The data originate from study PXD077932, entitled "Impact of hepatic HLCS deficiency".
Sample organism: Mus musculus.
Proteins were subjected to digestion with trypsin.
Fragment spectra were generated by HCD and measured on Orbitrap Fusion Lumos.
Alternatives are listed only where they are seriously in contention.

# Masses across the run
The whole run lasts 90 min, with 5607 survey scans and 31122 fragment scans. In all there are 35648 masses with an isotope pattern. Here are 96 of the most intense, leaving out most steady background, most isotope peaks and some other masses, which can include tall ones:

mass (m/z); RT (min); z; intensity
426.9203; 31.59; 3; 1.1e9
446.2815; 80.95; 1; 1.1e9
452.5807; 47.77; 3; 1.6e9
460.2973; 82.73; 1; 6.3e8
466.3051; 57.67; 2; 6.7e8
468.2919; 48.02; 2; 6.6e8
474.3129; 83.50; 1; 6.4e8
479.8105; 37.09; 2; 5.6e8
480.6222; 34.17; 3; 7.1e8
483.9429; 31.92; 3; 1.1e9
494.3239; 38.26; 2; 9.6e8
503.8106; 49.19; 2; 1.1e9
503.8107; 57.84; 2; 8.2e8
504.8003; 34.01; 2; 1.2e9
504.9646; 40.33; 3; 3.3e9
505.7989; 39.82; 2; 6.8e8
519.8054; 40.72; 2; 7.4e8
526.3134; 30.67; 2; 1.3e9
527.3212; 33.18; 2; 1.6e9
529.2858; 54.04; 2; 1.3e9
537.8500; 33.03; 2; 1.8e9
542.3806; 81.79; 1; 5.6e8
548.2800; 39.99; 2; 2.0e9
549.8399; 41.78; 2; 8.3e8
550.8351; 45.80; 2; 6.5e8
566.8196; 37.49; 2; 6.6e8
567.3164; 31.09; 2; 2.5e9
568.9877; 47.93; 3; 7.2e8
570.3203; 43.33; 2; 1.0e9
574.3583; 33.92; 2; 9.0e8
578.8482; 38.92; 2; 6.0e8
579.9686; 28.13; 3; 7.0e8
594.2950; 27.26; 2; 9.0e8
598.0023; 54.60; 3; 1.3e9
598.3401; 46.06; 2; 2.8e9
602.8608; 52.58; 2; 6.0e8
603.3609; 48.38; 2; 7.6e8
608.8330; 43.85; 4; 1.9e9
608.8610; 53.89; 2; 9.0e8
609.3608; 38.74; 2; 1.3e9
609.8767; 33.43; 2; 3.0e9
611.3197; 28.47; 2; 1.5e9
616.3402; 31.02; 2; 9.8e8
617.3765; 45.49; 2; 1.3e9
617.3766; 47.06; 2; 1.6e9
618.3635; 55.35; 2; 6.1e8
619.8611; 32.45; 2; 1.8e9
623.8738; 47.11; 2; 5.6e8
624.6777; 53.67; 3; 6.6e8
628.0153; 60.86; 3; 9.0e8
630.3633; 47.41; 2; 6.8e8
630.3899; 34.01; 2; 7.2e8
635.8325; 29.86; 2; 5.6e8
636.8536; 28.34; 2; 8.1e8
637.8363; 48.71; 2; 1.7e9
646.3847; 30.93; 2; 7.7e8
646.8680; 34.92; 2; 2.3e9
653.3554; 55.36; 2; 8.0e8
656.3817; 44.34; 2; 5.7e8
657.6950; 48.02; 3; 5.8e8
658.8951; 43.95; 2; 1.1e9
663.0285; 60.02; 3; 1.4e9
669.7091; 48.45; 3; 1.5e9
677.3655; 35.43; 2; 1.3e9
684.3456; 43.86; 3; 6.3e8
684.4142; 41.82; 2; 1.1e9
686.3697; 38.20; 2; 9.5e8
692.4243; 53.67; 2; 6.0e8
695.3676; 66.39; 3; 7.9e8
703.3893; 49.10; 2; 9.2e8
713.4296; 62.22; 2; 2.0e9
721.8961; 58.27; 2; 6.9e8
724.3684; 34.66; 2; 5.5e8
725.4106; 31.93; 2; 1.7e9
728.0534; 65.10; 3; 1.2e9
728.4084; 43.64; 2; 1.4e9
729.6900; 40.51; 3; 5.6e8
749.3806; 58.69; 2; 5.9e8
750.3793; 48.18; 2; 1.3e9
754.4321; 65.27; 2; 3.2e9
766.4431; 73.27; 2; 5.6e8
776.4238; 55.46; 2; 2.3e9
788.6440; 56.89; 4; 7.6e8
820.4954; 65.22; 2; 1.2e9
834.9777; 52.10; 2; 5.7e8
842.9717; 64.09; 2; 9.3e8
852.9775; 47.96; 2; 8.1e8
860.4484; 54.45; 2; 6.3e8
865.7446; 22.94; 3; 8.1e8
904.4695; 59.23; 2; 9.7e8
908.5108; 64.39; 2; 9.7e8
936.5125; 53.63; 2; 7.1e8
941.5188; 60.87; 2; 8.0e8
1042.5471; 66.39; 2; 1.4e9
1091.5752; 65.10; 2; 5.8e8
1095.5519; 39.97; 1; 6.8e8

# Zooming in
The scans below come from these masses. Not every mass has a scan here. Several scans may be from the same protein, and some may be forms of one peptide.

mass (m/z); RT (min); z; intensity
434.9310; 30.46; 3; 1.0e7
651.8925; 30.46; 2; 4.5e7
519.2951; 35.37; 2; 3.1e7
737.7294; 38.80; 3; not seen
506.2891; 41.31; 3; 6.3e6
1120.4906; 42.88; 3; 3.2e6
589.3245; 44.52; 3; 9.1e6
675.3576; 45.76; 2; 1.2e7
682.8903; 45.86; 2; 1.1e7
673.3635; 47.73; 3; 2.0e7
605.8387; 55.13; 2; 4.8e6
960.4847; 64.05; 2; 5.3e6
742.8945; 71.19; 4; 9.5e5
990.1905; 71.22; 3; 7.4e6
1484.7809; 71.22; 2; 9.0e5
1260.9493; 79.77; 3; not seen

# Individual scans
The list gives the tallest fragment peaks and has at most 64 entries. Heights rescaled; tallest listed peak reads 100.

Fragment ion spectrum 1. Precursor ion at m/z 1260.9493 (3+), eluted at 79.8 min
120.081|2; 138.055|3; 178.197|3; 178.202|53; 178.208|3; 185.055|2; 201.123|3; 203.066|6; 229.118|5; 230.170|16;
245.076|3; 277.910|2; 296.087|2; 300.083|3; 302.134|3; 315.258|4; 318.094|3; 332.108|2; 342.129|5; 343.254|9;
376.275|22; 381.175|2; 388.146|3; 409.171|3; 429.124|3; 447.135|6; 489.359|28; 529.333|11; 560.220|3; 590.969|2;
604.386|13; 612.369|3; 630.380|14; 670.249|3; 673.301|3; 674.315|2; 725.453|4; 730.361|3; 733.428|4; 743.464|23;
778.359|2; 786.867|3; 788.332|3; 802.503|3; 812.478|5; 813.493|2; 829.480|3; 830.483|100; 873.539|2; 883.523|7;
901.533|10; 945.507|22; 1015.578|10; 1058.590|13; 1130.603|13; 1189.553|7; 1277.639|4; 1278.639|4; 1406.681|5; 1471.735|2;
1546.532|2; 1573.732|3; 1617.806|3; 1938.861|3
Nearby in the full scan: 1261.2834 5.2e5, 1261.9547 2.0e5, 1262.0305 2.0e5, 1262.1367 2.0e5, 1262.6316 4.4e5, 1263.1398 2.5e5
Possible peptides: {"(+229.16)-LWTLSANDM(+15.99)EDDSVDLIDSDELLDPEDLK(+229.16)": "99%"}
Protein: Anamorsin (Ciapin1, Q8WTY4)
Matched peaks:
489.359: y2
743.464: b4
376.275: y1
945.507: y6
230.170: tag ion
630.380: b3
604.386: y3
1130.603: b8
1058.590: y7
529.333: b2
901.533: b6
1015.578: b7
343.254: b1
883.523: b6-H2O
447.135: int. EDDS
203.066: int. DS
342.129: int. DPE
229.118: int. DL
812.478: b5-H2O
1406.681: b10
1278.639: b9+i
1277.639: b9
733.428: y4
725.453: b4-H2O
315.258: a1
1617.806: y12
388.146: int. SAND
201.123: int. LS
245.076: int. ED
300.083: int. DDS-H2O
302.134: int. DSV
318.094: int. DDS
612.369: b3-H2O
332.108: int. SDE
873.539: a6
185.055: int. DS-H2O

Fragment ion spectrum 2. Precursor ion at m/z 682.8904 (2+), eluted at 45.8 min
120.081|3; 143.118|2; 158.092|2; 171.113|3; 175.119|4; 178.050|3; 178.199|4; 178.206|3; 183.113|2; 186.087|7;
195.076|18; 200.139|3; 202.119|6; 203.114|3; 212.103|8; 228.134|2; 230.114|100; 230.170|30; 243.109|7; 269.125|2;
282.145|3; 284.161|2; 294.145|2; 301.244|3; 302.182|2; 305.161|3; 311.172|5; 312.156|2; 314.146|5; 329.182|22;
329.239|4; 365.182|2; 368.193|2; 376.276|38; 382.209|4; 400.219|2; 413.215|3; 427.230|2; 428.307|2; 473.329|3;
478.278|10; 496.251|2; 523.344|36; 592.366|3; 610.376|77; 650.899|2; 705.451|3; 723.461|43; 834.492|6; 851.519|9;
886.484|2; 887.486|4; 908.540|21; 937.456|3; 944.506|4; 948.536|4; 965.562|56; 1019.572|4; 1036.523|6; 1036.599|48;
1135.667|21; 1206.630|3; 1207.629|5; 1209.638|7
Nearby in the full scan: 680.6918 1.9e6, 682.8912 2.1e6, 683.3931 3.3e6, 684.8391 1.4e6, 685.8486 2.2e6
Possible peptides: {"TQVAGGQLSFK(+229.16)": "99%"}
Protein: Ran GTPase-activating protein 1 (Rangap1, P46061)
Matched peaks:
230.114: b2
610.376: y3
965.562: y7
1036.599: y8
723.461: y4
376.276: y1
523.344: y2
230.170: tag ion
329.182: b3
908.540: y6
1135.667: y9
851.519: y5
212.103: b2-H2O
186.087: int. GQ
243.109: int. GGQ
834.492: y5-NH3
202.119: a2
311.172: b3-H2O
314.146: int. AGGQ
948.536: y7-NH3
382.209: b4-H2O
1019.572: y8-NH3
171.113: int. VA
120.081: imm. F
200.139: int. QV-CO
705.451: y4-H2O
592.366: y3-H2O
400.219: b4
496.251: b6-H2O
228.134: int. QV
312.156: b3-NH3
143.118: int. VA-CO
158.092: int. GQ-CO

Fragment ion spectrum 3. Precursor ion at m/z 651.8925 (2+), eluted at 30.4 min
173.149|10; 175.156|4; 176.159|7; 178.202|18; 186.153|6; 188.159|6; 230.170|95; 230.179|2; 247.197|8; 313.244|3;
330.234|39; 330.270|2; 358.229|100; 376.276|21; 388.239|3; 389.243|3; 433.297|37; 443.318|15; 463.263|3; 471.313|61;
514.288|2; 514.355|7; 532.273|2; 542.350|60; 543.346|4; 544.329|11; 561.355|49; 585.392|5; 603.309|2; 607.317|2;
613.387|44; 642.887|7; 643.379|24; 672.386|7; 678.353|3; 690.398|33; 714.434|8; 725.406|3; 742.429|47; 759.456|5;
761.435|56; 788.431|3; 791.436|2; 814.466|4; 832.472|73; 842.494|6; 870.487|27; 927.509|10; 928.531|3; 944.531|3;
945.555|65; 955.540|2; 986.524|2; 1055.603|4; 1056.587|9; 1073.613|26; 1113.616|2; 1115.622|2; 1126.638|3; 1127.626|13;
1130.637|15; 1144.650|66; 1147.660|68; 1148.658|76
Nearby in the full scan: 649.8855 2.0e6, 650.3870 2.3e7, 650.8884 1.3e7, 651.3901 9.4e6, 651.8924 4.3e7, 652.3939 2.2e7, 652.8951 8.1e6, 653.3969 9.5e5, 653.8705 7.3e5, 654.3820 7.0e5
Possible peptides: {"(+229.16)-QLAAEQGK(+229.16)": "99%"}
Protein: Electron transfer flavoprotein-ubiquinone oxidoreductase, mitochondrial (Etfdh, Q921G7)
Matched peaks:
358.229: b1
230.170: tag ion
832.472: y6
945.555: y7
471.313: b2
542.350: b3
761.435: y5
561.355: y3
742.429: b5
613.387: b4
330.234: a1
433.297: y2
690.398: y4
870.487: b6
643.379: precursor-NH3^2
376.276: y1
443.318: a2
544.329: y3-NH3
927.509: b7
714.434: a5
672.386: y4-H2O
642.887: precursor-H2O^2
514.355: a3
842.494: a6
585.392: a4
814.466: y6-H2O
543.346: y3-H2O
725.406: b5-NH3
928.531: y7-NH3

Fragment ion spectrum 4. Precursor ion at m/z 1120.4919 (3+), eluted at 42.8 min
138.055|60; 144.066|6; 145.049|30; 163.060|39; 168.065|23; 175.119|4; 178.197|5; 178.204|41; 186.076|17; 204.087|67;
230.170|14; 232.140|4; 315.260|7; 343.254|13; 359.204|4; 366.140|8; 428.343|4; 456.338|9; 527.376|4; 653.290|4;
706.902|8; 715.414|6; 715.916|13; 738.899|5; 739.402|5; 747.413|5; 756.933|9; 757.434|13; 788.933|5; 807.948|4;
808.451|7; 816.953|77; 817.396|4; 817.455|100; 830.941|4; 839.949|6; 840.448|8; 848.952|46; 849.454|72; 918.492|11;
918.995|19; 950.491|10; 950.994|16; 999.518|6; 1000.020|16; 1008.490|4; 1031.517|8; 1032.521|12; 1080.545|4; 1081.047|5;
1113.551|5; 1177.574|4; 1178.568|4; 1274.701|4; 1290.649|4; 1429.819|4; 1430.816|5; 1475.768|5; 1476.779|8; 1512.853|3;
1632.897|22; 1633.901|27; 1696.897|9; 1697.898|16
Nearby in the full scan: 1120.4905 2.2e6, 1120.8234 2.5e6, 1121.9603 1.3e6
Possible peptides: {"(+229.16)-LIASN(+1864.63)ITETM(+15.99)R selected as M+1": "90%"}
Protein: NPC intracellular cholesterol transporter 1 (Npc1, O35604)
Matched peaks:
849.454: Y1^2+i
204.087: HexNAc
138.055: HexNAc fragment
848.952: Y1^2
168.065: HexNAc-2H2O
186.076: HexNAc-H2O
1697.898: Y1+i
950.994: Y2^2+i
230.170: tag ion
343.254: b1
950.491: Y2^2
1696.897: Y1
456.338: b2
1031.517: Y3^2
366.140: HexHexNAc
315.260: a1
144.066: HexNAc fragment
747.413: Y0^2
428.343: a2
359.204: y3-CH4SO
527.376: b3
653.290: y5
175.119: y1

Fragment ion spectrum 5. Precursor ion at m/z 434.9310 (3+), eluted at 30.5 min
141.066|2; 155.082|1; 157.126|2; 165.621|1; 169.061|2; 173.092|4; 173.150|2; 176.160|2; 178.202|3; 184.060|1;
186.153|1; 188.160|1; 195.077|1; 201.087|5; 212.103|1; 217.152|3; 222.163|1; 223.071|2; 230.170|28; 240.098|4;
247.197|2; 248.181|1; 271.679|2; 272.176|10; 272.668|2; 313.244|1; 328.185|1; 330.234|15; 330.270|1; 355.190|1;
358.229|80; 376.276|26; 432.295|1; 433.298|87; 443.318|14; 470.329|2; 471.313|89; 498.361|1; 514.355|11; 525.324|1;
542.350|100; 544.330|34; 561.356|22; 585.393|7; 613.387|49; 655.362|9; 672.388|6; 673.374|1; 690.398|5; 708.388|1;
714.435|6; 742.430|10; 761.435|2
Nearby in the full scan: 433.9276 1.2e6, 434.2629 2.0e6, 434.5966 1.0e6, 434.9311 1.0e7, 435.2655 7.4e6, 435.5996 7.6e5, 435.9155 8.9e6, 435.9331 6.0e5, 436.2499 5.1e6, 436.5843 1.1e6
The same neutral mass as scan 3, in a different charge state and at about the same time. The peaks in common include that scan's b3, b4, b5, y1, y2, y3, y4 and y5.
Possible peptides: {"(+229.16)-QLAAEQGK(+229.16)": "99%"}
Protein: Electron transfer flavoprotein-ubiquinone oxidoreductase, mitochondrial (Etfdh, Q921G7)
Matched peaks:
542.350: b3
471.313: b2
433.298: y2
358.229: b1
613.387: b4
544.330: y3-NH3
230.170: tag ion
376.276: y1
561.356: y3
330.234: a1
443.318: a2
514.355: a3
742.430: b5
585.393: a4
672.388: y4-H2O
714.435: a5
201.087: int. AE
690.398: y4
173.092: int. AE-CO
217.152: y2^2
272.668: y3-NH3^2
761.435: y5
525.324: b3-NH3
673.374: y4-NH3

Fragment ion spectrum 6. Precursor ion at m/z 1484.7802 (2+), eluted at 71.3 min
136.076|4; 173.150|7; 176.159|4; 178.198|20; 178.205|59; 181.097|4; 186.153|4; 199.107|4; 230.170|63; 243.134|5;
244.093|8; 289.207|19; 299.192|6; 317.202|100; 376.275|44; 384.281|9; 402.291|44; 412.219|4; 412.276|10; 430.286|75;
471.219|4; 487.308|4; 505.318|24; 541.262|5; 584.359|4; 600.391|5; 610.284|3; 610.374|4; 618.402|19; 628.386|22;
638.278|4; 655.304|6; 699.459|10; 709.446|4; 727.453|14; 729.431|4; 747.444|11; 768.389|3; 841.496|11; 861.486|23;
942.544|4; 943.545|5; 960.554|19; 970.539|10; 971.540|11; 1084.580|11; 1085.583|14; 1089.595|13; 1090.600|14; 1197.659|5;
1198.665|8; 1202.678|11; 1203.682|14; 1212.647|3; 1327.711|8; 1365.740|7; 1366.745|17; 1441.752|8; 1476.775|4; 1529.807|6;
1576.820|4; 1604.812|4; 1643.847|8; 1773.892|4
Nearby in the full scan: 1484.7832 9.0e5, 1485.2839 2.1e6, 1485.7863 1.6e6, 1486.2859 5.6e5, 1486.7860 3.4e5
Possible peptides: {"(+229.16)-SIPTVNENLENYYLEVNELEK(+229.16)": "99%"}
Protein: Lumican (Lum, P51885)
Matched peaks:
317.202: b1
430.286: b2
230.170: tag ion
376.275: y1
402.291: a2
505.318: y2
861.486: y5
628.386: b4
618.402: y3
960.554: y6
289.207: a1
727.453: b5
1085.583: b8+i
1090.600: y7+i
1203.682: y8+i
1089.595: y7
1084.580: b8
1202.678: y8
747.444: y4
971.540: b7+i
841.496: b6
412.276: b2-H2O
699.459: a5
970.539: b7
244.093: int. NE
1365.740: y9
655.304: int. PTVNEN
943.545: y6-H2O+i
600.391: y3-H2O
1197.659: b9
541.262: int. PTVNE
243.134: int. LE
610.374: b4-H2O
136.076: imm. Y
729.431: y4-H2O
942.544: y6-H2O
709.446: b5-H2O
487.308: y2-H2O
412.219: int. PTVN
181.097: int. PT-H2O
471.219: int. NENL
199.107: int. PT

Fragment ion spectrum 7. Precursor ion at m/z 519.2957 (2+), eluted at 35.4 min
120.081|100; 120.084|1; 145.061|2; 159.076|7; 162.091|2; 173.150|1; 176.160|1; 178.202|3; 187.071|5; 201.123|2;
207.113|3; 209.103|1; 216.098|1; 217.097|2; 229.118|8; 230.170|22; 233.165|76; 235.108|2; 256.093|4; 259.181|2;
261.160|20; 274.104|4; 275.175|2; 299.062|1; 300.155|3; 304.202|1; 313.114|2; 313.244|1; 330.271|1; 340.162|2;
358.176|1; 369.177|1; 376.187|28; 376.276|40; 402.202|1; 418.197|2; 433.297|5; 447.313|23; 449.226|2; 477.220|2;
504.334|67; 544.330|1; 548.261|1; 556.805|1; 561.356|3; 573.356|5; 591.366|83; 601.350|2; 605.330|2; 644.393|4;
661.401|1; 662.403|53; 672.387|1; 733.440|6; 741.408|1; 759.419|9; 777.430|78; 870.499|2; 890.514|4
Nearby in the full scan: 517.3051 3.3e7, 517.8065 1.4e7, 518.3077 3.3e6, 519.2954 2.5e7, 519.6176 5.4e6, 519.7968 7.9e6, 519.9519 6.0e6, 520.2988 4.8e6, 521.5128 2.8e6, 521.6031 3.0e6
Possible peptides: {"FLDASGAK(+229.16)": "99%"}
Protein: eIF5-mimic protein 2 (Bzw1, Q9CQC6)
Matched peaks:
120.081: imm. F
591.366: y4
777.430: y6
233.165: a2
504.334: y3
662.403: y5
376.276: y1
376.187: b3
447.313: y2
230.170: tag ion
261.160: b2
759.419: y6-H2O
229.118: int. LD
159.076: int. AS
187.071: int. DA
573.356: y4-H2O
256.093: int. DAS-H2O
644.393: y5-H2O
274.104: int. DAS
890.514: y7
300.155: int. LDA
201.123: int. LD-CO
145.061: int. SG
216.098: int. ASG
358.176: b3-H2O

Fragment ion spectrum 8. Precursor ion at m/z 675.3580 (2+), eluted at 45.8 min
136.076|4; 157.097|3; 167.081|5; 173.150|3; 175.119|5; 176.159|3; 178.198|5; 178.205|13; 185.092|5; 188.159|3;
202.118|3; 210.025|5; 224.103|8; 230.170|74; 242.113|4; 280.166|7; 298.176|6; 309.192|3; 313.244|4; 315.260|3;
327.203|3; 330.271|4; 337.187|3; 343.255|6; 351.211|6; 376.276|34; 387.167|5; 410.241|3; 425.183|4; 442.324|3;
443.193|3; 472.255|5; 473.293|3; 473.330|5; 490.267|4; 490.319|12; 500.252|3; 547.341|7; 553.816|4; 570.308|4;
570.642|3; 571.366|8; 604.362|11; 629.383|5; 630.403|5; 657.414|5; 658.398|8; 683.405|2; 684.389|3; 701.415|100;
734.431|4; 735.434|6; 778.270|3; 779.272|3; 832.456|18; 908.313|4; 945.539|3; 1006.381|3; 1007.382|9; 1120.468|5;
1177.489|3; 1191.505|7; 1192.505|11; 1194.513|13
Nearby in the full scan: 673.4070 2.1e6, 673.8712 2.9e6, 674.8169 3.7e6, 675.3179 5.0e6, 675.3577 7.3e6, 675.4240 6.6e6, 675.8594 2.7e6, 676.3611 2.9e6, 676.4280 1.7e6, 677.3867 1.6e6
Possible peptides: {"YGPSLMPGGNK(+229.16)": "99%"}
Protein: 6-phosphogluconate dehydrogenase, decarboxylating (Pgd, Q9DCD0)
Matched peaks:
701.415: y5
230.170: tag ion
376.276: y1
832.456: y6
490.319: y2
604.362: y4
224.103: int. GPS-H2O
280.166: int. PSL-H2O
547.341: y3
298.176: int. PSL
351.211: y5^2
387.167: b4-H2O
136.076: imm. Y
242.113: int. GPS
473.293: y2-NH3
684.389: y5-NH3
945.539: y7
500.252: b5-H2O

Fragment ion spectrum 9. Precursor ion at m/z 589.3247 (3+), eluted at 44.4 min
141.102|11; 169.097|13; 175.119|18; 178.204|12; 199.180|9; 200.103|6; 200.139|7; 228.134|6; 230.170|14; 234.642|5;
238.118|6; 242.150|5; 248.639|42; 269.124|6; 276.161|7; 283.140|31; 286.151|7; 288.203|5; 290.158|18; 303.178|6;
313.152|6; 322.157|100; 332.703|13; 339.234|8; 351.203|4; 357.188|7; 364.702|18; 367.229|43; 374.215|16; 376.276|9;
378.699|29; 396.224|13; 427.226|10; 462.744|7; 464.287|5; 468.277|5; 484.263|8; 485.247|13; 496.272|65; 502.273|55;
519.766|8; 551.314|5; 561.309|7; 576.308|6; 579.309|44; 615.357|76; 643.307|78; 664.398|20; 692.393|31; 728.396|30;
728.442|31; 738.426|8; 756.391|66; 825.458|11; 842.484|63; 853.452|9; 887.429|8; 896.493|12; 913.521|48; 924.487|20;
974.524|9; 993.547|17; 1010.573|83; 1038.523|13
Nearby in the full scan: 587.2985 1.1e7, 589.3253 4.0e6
Possible peptides: {"(+229.16)-HEM(+15.99)LPANLIQAQR": "99%"}
Protein: 6-phosphogluconate dehydrogenase, decarboxylating (Pgd, Q9DCD0)
Matched peaks:
322.157: b3^2
1010.573: y9
643.307: b3
615.357: y5
756.391: b4
496.272: b2
842.484: y7
502.273: y4
913.521: y8
579.309: b3-CH4SO
367.229: b1
248.639: b2^2
728.442: y6
692.393: b4-CH4SO
283.140: int. PAN
728.396: a4
378.699: b4^2
924.487: b6
175.119: y1
993.547: y9-NH3
374.215: y3
230.170: tag ion
485.247: y4-NH3
396.224: int. LPAN
169.097: int. PA
1038.523: b7
896.493: y8-NH3
141.102: int. PA-CO
825.458: y7-NH3
427.226: b5^2
853.452: b5
974.524: b7-CH4SO
339.234: a1
484.263: y4-H2O
519.766: b7^2
462.744: b6^2
200.139: int. NL-CO
286.151: y2-NH3
357.188: y3-NH3
200.103: int. QA
303.178: y2
228.134: int. NL
576.308: b8^2
313.152: b3-H2O^2
468.277: a2
242.150: int. IQ

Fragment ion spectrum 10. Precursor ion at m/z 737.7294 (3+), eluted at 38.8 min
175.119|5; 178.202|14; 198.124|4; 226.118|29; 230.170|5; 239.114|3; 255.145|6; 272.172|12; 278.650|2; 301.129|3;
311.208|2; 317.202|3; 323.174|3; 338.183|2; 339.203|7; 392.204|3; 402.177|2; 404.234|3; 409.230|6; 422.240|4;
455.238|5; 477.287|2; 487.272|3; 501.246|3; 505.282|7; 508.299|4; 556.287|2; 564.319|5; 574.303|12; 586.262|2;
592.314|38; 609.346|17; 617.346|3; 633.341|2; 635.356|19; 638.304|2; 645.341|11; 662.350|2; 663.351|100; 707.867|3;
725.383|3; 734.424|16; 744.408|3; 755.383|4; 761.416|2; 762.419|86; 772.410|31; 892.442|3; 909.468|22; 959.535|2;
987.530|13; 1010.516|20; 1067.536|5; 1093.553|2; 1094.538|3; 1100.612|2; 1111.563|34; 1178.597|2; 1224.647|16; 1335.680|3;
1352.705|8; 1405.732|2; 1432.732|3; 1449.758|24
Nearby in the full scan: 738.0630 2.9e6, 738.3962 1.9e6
Possible peptides: {"(+229.16)-SSTSAVPQITTHYTVHPR": "99%"}
Protein: Electron transfer flavoprotein-ubiquinone oxidoreductase, mitochondrial (Etfdh, Q921G7)
Matched peaks:
663.351: b5
762.419: b6
592.314: b4
1111.563: y9
772.410: y6
226.118: int. PQ
1449.758: y12
909.468: y7
1010.516: y8
635.356: a5
609.346: y5
1224.647: y10
734.424: a6
987.530: b8
574.303: b4-H2O
272.172: y2
645.341: b5-H2O
1352.705: y11
505.282: b3
339.203: int. PQI
255.145: y2-NH3
409.230: y3
455.238: y7^2
230.170: tag ion
564.319: a4
175.119: y1
198.124: int. PQ-CO
508.299: y4
755.383: y6-NH3
392.204: y3-NH3
1094.538: y9-NH3
239.114: int. TH
301.129: int. HY
317.202: b1
1335.680: y11-NH3
487.272: b3-H2O
744.408: b6-H2O
501.246: int. HYTV
725.383: y12^2
892.442: y7-NH3
404.234: b2
1432.732: y12-NH3
338.183: int. TVH
477.287: a3
402.177: int. THY
1093.553: y9-H2O
959.535: a8
556.287: y9^2
1100.612: b9

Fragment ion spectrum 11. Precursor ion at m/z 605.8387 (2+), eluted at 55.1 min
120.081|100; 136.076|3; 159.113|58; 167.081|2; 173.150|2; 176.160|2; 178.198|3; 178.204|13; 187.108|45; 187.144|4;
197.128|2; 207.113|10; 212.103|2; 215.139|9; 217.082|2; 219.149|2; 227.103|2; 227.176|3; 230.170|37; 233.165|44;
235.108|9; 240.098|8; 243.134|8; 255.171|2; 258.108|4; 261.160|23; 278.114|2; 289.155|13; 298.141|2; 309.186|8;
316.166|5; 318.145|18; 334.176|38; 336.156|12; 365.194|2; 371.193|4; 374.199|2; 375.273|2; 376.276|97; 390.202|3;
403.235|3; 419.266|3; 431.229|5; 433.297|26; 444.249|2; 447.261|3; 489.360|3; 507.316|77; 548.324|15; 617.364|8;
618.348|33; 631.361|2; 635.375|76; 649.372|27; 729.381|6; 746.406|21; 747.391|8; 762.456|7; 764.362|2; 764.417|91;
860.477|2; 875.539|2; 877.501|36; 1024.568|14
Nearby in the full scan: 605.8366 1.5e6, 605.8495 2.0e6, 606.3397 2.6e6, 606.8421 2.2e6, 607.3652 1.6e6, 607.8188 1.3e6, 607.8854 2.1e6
Possible peptides: {"SVFLEQMK(+229.16)": "99%"}
Protein: eIF5-mimic protein 2 (Bzw1, Q9CQC6)
Matched peaks:
120.081: imm. F
376.276: y1
764.417: y4
507.316: y2
635.375: y3
159.113: a2
187.108: b2
233.165: int. FL-CO
334.176: b3
230.170: tag ion
877.501: y5
618.348: y3-NH3
261.160: int. FL
746.406: y4-H2O
1024.568: y6
215.139: int. LE-CO
243.134: int. LE
240.098: int. EQ-H2O
747.391: y4-NH3
617.364: y3-H2O
316.166: b3-H2O
371.193: int. LEQ
258.108: int. EQ
390.202: int. FLE
447.261: b4
419.266: a4
374.199: y4-NH3^2
860.477: y5-NH3

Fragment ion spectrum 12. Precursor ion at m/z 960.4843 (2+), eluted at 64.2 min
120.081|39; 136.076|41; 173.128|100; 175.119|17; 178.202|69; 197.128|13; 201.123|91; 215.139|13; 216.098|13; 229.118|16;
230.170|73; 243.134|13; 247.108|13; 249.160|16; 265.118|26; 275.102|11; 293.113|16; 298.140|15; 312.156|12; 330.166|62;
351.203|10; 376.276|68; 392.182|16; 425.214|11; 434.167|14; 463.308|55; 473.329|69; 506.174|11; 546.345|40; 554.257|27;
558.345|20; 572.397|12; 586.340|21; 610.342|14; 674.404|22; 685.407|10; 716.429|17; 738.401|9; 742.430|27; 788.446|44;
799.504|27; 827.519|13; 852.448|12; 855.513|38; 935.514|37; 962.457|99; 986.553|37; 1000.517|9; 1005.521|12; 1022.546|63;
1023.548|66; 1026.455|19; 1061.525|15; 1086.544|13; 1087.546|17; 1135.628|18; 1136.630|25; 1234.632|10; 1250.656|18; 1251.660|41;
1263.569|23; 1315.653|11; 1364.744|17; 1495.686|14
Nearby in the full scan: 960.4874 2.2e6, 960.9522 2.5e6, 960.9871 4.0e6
Possible peptides: {"SLEYLDLSFNQM(+15.99)SK(+229.16)": "99%"}
Protein: Lumican (Lum, P51885)
Matched peaks:
173.128: a2
201.123: b2
230.170: tag ion
376.276: y1
1023.548: y7-CH4SO+i
1022.546: y7-CH4SO
330.166: b3
463.308: y2
788.446: y5-CH4SO
136.076: imm. Y
546.345: y3-CH4SO
120.081: imm. F
935.514: y6-CH4SO
1136.630: y8-CH4SO+i
674.404: y4-CH4SO
1135.628: y8-CH4SO
1250.656: y9-CH4SO
392.182: int. YLD
610.342: y3
1086.544: y7
852.448: y5
312.156: b3-H2O
738.401: y4

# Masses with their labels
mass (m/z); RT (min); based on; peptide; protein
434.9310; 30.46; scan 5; (+229.16)-QLAAEQGK(+229.16); Etfdh
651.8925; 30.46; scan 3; (+229.16)-QLAAEQGK(+229.16); Etfdh
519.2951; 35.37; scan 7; FLDASGAK(+229.16); Bzw1
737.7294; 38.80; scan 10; (+229.16)-SSTSAVPQITTHYTVHPR; Etfdh
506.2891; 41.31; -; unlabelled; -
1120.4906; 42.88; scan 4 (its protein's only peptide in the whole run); (+229.16)-LIASN(+1864.63)ITETM(+15.99)R selected as M+1; Npc1 (rests on one peptide)
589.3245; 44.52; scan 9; (+229.16)-HEM(+15.99)LPANLIQAQR; Pgd
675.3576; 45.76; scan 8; YGPSLMPGGNK(+229.16); Pgd
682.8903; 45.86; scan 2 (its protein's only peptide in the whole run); TQVAGGQLSFK(+229.16); Rangap1 (rests on one peptide)
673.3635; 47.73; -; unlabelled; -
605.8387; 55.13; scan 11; SVFLEQMK(+229.16); Bzw1
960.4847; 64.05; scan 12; SLEYLDLSFNQM(+15.99)SK(+229.16); Lum
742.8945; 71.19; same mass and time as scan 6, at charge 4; (+229.16)-SIPTVNENLENYYLEVNELEK(+229.16); Lum
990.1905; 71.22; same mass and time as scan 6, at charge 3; (+229.16)-SIPTVNENLENYYLEVNELEK(+229.16); Lum
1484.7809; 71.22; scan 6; (+229.16)-SIPTVNENLENYYLEVNELEK(+229.16); Lum
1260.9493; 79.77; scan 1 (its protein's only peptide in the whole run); (+229.16)-LWTLSANDM(+15.99)EDDSVDLIDSDELLDPEDLK(+229.16); Ciapin1 (rests on one peptide)

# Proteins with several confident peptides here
- Scans 3, 5 and 10: 2 peptides of Electron transfer flavoprotein-ubiquinone oxidoreductase, mitochondrial (Etfdh, Q921G7). These scans cover residues 33-50 and 88-95 of its 616 residues.
- Scans 6 and 12: 2 peptides of Lumican (Lum, P51885). These scans cover residues 185-198 and 268-288 of its 338 residues.
- Scans 7 and 11: 2 peptides of eIF5-mimic protein 2 (Bzw1, Q9CQC6). These scans cover residues 53-60 and 391-398 of its 419 residues.
- Scans 8 and 9: 2 peptides of 6-phosphogluconate dehydrogenase, decarboxylating (Pgd, Q9DCD0). These scans cover residues 137-147 and 435-447 of its 483 residues.